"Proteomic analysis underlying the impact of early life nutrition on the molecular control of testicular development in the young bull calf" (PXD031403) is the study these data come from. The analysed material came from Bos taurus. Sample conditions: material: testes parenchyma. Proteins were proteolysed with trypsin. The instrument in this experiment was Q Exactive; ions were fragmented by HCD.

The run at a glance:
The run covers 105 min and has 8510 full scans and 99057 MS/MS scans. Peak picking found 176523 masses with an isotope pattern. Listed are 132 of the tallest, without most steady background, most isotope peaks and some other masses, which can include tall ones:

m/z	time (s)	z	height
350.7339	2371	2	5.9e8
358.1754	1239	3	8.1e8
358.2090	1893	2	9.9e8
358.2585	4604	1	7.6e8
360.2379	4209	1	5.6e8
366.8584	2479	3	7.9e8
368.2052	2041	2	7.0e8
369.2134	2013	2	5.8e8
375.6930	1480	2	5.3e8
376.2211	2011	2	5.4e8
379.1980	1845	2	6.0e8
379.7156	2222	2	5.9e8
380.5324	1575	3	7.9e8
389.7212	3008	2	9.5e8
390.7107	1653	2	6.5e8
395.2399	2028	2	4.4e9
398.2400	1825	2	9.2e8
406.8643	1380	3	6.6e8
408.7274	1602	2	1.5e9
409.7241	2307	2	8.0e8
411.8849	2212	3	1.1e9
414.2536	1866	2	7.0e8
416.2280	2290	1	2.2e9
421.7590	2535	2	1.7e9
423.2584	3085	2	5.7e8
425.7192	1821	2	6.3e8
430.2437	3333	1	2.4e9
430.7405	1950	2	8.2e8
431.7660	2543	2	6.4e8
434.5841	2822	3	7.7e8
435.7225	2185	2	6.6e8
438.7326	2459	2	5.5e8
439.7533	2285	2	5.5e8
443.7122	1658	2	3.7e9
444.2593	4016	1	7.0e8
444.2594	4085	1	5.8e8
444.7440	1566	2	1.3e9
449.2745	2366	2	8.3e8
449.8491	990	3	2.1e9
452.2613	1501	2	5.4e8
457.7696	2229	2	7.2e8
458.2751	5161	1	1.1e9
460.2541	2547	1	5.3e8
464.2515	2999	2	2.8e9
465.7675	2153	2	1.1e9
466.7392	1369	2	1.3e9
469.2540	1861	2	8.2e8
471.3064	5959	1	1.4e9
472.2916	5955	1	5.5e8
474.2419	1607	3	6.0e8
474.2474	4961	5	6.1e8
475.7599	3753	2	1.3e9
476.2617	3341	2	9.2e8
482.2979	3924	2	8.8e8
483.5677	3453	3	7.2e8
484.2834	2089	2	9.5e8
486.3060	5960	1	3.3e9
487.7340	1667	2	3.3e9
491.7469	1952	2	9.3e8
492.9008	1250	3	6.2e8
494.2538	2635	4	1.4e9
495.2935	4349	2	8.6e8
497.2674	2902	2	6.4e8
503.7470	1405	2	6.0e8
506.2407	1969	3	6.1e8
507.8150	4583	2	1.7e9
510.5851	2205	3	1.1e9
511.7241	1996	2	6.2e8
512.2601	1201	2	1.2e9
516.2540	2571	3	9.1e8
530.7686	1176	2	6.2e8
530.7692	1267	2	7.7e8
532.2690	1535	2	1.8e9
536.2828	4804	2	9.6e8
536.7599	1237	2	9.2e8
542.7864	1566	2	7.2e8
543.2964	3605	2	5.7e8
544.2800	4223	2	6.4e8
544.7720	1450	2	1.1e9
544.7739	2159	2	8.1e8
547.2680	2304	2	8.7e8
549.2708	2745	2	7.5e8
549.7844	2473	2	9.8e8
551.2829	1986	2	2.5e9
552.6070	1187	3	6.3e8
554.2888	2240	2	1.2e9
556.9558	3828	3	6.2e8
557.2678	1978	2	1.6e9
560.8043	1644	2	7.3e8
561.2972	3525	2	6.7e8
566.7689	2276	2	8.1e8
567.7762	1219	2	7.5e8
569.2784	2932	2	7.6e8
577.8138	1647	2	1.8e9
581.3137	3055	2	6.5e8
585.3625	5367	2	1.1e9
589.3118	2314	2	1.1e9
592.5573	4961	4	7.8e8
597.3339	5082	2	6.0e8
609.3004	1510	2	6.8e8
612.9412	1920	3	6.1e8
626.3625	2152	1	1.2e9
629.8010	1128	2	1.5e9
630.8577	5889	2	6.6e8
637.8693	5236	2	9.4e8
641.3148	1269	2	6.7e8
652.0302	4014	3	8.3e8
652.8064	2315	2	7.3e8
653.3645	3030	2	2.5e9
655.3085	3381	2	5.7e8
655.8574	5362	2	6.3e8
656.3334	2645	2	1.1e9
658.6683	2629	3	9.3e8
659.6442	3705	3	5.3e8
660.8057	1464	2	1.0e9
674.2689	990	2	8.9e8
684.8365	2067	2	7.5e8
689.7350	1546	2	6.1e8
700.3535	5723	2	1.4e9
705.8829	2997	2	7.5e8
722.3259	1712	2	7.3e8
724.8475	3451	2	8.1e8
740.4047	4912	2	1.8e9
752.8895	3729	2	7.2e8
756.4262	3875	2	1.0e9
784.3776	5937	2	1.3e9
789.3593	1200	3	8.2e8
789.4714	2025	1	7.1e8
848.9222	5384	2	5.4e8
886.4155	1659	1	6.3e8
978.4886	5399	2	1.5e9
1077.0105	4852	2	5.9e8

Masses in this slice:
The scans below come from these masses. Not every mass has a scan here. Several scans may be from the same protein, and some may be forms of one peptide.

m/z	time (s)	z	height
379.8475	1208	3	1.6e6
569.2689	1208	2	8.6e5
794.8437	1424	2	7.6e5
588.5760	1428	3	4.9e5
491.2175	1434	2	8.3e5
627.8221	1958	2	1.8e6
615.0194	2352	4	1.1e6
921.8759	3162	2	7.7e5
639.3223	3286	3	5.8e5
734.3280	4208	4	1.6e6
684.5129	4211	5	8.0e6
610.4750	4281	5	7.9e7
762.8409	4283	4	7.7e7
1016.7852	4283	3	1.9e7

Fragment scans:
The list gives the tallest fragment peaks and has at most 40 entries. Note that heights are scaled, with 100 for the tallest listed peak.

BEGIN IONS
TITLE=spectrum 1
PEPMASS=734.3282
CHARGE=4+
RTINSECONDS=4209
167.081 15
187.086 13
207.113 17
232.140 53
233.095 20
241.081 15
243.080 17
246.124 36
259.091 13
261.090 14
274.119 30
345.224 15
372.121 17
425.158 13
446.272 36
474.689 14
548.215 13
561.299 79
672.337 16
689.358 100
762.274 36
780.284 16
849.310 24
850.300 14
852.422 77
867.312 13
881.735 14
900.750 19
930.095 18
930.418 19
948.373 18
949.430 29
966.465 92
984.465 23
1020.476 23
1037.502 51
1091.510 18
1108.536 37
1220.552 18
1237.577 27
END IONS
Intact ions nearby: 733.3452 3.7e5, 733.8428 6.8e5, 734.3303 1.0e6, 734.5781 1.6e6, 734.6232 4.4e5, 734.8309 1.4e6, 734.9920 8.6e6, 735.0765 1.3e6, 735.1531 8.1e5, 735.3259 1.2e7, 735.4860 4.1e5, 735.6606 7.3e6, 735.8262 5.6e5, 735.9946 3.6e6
Peptide call: SWQEGDTYTC(cam)VVMHEALHNHYTQK
Estimated confidence: very weak, 30%
Protein: Ig-like domain-containing protein (A0A3Q1M3L6), if the peptide is right
Assigned peaks: 984.465 = y16++; 274.119 = b2; 246.124 = a2

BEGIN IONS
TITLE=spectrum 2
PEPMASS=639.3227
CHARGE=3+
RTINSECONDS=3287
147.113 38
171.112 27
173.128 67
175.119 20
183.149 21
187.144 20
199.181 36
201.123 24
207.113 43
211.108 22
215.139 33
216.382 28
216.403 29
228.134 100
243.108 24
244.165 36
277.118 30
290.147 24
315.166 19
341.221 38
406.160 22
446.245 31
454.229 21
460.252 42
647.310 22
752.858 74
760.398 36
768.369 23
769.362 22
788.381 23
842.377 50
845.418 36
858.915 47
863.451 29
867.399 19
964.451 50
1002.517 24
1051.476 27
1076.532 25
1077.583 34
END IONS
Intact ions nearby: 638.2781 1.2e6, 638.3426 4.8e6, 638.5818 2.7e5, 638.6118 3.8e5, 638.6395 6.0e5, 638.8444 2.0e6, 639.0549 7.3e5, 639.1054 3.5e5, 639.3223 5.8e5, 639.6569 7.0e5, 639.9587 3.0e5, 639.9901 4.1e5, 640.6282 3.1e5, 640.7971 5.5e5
Peptide call: VQLAPLQDSPPVHEDDR
Estimated confidence: very strong, 99%
Protein: Tight junction protein 2 (TJP2, A0A3Q1NJS7)
Assigned peaks: 175.119 = y1; 290.147 = y2; 867.399 = y7; 964.451 = y8; 1051.476 = y9; 752.858 = y13++; 788.381 = y14++; 228.134 = b2; 341.221 = b3; 211.108 = b2-NH3; 454.229 = internal-PLQD

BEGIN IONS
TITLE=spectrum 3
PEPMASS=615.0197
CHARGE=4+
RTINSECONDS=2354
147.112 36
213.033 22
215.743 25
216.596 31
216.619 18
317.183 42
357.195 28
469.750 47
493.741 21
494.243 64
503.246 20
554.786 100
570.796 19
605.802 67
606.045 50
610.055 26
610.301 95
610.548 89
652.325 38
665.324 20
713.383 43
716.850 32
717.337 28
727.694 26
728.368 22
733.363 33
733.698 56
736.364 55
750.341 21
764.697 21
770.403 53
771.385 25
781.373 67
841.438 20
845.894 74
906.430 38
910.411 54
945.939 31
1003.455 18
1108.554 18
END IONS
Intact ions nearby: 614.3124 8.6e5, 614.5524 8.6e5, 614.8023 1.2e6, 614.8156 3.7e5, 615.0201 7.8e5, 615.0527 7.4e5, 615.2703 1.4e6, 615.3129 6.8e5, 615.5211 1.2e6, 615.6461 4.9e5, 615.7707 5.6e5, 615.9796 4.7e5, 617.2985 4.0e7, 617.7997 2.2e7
Peptide call: GSYGSDAEEEEYRQQLSEHSR
Estimated confidence: strong, 90%
Protein: Tight junction protein 2 (TJP2, A0A3Q1NJS7)
Assigned peaks: 728.368 = y6; 570.796 = y9++; 652.325 = y10++; 716.850 = y11++; 781.373 = y12++; 845.894 = y13++; 910.411 = y14++; 945.939 = y15++; 1003.455 = y16++

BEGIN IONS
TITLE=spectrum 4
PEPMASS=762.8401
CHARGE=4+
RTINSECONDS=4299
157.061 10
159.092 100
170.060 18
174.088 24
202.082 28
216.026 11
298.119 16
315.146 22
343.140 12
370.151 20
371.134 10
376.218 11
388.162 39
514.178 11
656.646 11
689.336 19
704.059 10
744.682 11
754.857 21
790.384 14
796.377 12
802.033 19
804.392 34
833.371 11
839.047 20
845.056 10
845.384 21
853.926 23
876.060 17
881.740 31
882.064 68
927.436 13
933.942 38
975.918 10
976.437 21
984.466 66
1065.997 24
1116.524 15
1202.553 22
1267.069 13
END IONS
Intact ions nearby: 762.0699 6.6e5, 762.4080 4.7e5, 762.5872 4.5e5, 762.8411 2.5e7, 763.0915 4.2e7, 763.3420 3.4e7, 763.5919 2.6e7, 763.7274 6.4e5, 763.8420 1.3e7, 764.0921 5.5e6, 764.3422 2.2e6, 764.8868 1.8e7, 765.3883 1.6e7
Peptide call: NSWQEGDTYTC(cam)VVMHEALHNHYTQK
Estimated confidence: very strong, 99%
Protein: Ig-like domain-containing protein (A0A3Q1M3L6)
Assigned peaks: 376.218 = y3; 790.384 = y6; 927.436 = y7; 689.336 = y11++; 754.857 = y12++; 804.392 = y13++; 853.926 = y14++; 933.942 = y15++; 984.466 = y16++; 656.646 = y16+++; 1065.997 = y17++; 1116.524 = y18++; 744.682 = y18+++; 1202.553 = y20++; 802.033 = y20+++; 1267.069 = y21++; 202.082 = b2; 388.162 = b3; 370.151 = b3-H2O; 371.134 = b3-NH3; 174.088 = a2; 315.146 = internal-WQ; 159.092 = immonium W

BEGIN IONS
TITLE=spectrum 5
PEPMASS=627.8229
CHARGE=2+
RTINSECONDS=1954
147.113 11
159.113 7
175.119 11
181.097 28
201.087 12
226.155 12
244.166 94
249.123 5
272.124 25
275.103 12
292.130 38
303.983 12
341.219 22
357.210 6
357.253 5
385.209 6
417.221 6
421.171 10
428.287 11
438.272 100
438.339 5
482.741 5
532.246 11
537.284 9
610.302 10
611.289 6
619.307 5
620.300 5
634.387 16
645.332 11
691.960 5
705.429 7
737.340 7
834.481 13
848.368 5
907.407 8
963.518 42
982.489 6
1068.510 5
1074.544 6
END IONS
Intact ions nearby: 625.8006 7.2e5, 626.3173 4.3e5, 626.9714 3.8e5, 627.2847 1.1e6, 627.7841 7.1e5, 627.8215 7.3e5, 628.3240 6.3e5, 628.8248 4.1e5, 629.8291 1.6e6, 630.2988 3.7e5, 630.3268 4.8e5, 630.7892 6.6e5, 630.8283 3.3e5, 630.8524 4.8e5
Peptide call: YQEEAPVPPPK
Estimated confidence: very strong, 99%
Protein: Tight junction protein 2 (TJP2, A0A3Q1NJS7)
Assigned peaks: 147.113 = y1; 244.166 = y2; 341.219 = y3; 438.272 = y4; 634.387 = y6; 705.429 = y7; 834.481 = y8; 963.518 = y9; 292.130 = b2; 421.171 = b3; 226.155 = y2-H2O; 1074.544 = y10-NH3; 537.284 = y10-H2O++; 275.103 = b2-NH3; 619.307 = parent-NH3++; 201.087 = internal-EA

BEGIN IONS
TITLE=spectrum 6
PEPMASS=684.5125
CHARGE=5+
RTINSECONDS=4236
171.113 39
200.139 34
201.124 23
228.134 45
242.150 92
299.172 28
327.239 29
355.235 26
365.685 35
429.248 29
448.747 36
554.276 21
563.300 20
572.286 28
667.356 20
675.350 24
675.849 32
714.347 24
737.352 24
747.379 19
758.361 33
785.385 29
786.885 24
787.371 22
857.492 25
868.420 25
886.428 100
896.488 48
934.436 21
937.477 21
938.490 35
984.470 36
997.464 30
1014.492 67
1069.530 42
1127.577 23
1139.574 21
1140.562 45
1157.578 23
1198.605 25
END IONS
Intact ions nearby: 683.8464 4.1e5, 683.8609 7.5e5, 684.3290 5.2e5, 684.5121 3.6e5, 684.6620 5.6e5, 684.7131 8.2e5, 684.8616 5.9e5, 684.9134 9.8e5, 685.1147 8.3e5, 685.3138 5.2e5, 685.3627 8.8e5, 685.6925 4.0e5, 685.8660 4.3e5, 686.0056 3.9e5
Against scan 4, this peptide measures about 370.19 Da heavier. Shared peaks include that scan's y16++. Shifted by that mass: that scan's b2 to 572.286 (b5 here), b3 to 758.361 (b6 here).
Peptide call: VDRNSWQEGDTYTC(cam)VVMHEALHNHYTQK
Estimated confidence: weak, 60%
Protein: Ig-like domain-containing protein (A0A3Q1M3L6), if the peptide is right
Assigned peaks: 984.470 = y16++; 572.286 = b5; 758.361 = b6; 886.428 = b7; 554.276 = b5-H2O; 868.420 = b7-H2O; 997.464 = b8-H2O
Apparently also in the isolation window: VAALQTAADAFYK, 2+, precursor 684.86. Ions: 171.113 = b2; 242.150 = b3; 355.235 = b4; 714.347 = y6; 785.385 = y7; 1014.492 = y9; 1127.577 = y10; 1198.605 = y11

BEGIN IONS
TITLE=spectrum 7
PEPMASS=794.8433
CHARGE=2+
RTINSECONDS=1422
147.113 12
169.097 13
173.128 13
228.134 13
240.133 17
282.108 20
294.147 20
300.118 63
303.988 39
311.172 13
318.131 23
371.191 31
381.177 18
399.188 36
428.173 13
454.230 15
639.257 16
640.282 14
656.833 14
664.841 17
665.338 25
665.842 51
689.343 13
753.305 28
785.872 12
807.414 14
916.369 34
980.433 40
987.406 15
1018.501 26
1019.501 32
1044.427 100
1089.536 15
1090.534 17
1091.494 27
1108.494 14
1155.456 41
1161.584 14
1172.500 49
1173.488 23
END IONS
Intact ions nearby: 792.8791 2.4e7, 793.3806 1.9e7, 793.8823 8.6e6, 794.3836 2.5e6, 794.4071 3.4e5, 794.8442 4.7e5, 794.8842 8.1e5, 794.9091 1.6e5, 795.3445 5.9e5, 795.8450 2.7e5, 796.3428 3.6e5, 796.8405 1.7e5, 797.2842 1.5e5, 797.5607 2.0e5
Peptide call: ESTVQGAYNSEEM(ox)K
Estimated confidence: very strong, 99%
Protein: General transcription factor IIE subunit 1 (GTF2E1, A6QLI8)
Assigned peaks: 147.113 = y1; 294.147 = y2; 639.257 = y5; 753.305 = y6; 916.369 = y7; 987.406 = y8; 1044.427 = y9; 318.131 = b3; 980.433 = y9-CH4SO; 1108.494 = y10-CH4SO; 1155.456 = y10-NH3; 300.118 = b3-H2O; 399.188 = b4-H2O; 228.134 = internal-VQ

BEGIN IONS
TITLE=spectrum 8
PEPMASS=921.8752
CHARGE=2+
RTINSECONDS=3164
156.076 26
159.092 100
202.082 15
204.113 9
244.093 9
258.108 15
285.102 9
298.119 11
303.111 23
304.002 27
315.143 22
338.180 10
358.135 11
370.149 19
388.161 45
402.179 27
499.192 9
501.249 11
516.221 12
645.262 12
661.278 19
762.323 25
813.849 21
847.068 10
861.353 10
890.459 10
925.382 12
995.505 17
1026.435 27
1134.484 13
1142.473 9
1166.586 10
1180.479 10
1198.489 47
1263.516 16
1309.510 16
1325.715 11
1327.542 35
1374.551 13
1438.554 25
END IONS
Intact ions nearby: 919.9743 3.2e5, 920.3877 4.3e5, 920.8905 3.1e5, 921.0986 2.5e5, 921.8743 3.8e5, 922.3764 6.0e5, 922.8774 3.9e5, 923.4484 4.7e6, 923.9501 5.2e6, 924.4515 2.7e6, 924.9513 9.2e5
Peptide call: NSWQEGDTYTC(cam)VVM(ox)H
Estimated confidence: very strong, 99%
Protein: Ig-like domain-containing protein (A0A3Q1M3L6)
Assigned peaks: 156.076 = y1; 303.111 = y2; 402.179 = y3; 501.249 = y4; 661.278 = y5; 762.323 = y6; 925.382 = y7; 1026.435 = y8; 1198.489 = y10; 202.082 = b2; 388.161 = b3; 516.221 = b4; 645.262 = b5; 285.102 = y2-H2O; 338.180 = y3-CH4SO; 1134.484 = y10-CH4SO; 1180.479 = y10-H2O; 1309.510 = y11-H2O; 1438.554 = y12-NH3; 370.149 = b3-H2O; 499.192 = b4-NH3; 258.108 = internal-QE; 315.143 = internal-WQ; 159.092 = immonium W

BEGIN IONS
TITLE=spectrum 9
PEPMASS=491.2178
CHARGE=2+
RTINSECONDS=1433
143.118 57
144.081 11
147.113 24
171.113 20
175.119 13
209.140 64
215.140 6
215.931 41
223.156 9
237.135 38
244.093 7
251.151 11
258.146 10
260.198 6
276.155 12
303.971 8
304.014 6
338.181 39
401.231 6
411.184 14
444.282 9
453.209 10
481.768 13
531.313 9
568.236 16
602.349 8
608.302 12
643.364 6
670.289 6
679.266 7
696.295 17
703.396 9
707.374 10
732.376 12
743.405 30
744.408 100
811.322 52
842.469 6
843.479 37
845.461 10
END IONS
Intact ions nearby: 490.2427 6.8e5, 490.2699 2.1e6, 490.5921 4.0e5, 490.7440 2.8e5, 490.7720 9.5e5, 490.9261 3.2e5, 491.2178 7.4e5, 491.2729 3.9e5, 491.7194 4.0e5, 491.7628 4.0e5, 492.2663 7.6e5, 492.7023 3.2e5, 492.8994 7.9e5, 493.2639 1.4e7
Peptide call: GLDQDDYR
Estimated confidence: very strong, 99%
Protein: Tight junction protein 2 (TJP2, A0A3Q1NJS7)
Assigned peaks: 175.119 = y1; 338.181 = y2; 453.209 = y3; 568.236 = y4; 696.295 = y5; 811.322 = y6; 171.113 = b2; 679.266 = y5-NH3; 143.118 = a2; 258.146 = a3

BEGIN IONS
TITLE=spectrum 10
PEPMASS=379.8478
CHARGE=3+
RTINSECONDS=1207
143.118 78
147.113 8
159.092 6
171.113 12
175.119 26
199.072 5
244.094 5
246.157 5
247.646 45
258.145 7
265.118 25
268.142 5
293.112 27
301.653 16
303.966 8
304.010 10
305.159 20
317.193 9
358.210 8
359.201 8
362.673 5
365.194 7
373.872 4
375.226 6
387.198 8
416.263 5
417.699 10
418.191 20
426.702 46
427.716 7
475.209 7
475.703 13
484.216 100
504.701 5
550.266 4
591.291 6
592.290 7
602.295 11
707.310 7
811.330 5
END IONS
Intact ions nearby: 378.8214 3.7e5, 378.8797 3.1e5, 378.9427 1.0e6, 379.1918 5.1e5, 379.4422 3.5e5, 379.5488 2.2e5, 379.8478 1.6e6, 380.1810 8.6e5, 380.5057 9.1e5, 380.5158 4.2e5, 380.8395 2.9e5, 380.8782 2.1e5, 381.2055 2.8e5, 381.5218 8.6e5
Peptide call: GLDQDDYRR
Estimated confidence: very strong, 99%
Protein: Tight junction protein 2 (TJP2, A0A3Q1NJS7)
Assigned peaks: 175.119 = y1; 247.646 = y3++; 305.159 = y4++; 362.673 = y5++; 426.702 = y6++; 484.216 = y7++; 171.113 = b2; 592.290 = y4-NH3; 707.310 = y5-NH3; 417.699 = y6-H2O++; 418.191 = y6-NH3++; 475.209 = y7-H2O++; 475.703 = y7-NH3++; 143.118 = a2; 258.145 = a3; 244.094 = internal-DQ

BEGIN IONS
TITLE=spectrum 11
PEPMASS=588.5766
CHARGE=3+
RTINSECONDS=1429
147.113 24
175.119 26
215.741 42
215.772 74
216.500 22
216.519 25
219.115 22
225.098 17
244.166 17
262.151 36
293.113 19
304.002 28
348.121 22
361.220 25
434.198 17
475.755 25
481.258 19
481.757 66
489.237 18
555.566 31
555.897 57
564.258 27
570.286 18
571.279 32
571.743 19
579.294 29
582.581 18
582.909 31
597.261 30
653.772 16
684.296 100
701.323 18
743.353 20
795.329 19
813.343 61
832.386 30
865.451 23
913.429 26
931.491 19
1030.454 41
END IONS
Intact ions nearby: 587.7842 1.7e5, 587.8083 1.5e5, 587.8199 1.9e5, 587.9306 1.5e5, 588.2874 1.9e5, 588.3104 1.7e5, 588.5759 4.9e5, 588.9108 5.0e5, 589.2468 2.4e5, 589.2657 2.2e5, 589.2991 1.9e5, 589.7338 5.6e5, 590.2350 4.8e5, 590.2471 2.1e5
Peptide call: QQYSDYDYHSSNEK
Estimated confidence: strong, 90%
Protein: Tight junction protein 2 (TJP2, A0A3Q1NJS7)
Assigned peaks: 147.113 = y1; 564.258 = y5; 701.323 = y6; 571.743 = y9++; 684.296 = y6-NH3; 582.581 = parent-H2O+++; 582.909 = parent-NH3+++

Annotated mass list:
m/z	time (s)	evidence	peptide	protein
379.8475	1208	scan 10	GLDQDDYRR	TJP2
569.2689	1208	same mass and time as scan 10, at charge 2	GLDQDDYRR	TJP2
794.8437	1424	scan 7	ESTVQGAYNSEEM(ox)K	GTF2E1
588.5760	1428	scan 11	QQYSDYDYHSSNEK	TJP2
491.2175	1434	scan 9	GLDQDDYR	TJP2
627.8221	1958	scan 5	YQEEAPVPPPK	TJP2
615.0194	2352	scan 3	GSYGSDAEEEEYRQQLSEHSR	TJP2
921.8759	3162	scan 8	NSWQEGDTYTC(cam)VVM(ox)H	Ig-like domain-containing protein (A0A3Q1M3L6)
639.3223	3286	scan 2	VQLAPLQDSPPVHEDDR	TJP2
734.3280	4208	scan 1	SWQEGDTYTC(cam)VVMHEALHNHYTQK (only a guess)	Ig-like domain-containing protein (A0A3Q1M3L6), if the peptide is right
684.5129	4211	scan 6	VDRNSWQEGDTYTC(cam)VVMHEALHNHYTQK (uncertain)	Ig-like domain-containing protein (A0A3Q1M3L6), if the peptide is right
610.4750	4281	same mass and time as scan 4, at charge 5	NSWQEGDTYTC(cam)VVMHEALHNHYTQK	Ig-like domain-containing protein (A0A3Q1M3L6)
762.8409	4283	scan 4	NSWQEGDTYTC(cam)VVMHEALHNHYTQK	Ig-like domain-containing protein (A0A3Q1M3L6)
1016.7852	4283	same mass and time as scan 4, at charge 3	NSWQEGDTYTC(cam)VVMHEALHNHYTQK	Ig-like domain-containing protein (A0A3Q1M3L6)

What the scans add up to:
- Scans 2, 3, 5, 9, 10 and 11: 6 peptides of Tight junction protein 2 (TJP2, A0A3Q1NJS7). These scans cover residues 122-138, 218-226, 405-418, 463-473 and 1139-1159 of its 1174 residues.
- Scans 4 and 8: 2 peptides of Ig-like domain-containing protein (A0A3Q1M3L6). These scans cover residues 323-347 of its 425 residues. Scans 1 and 6 may belong here too.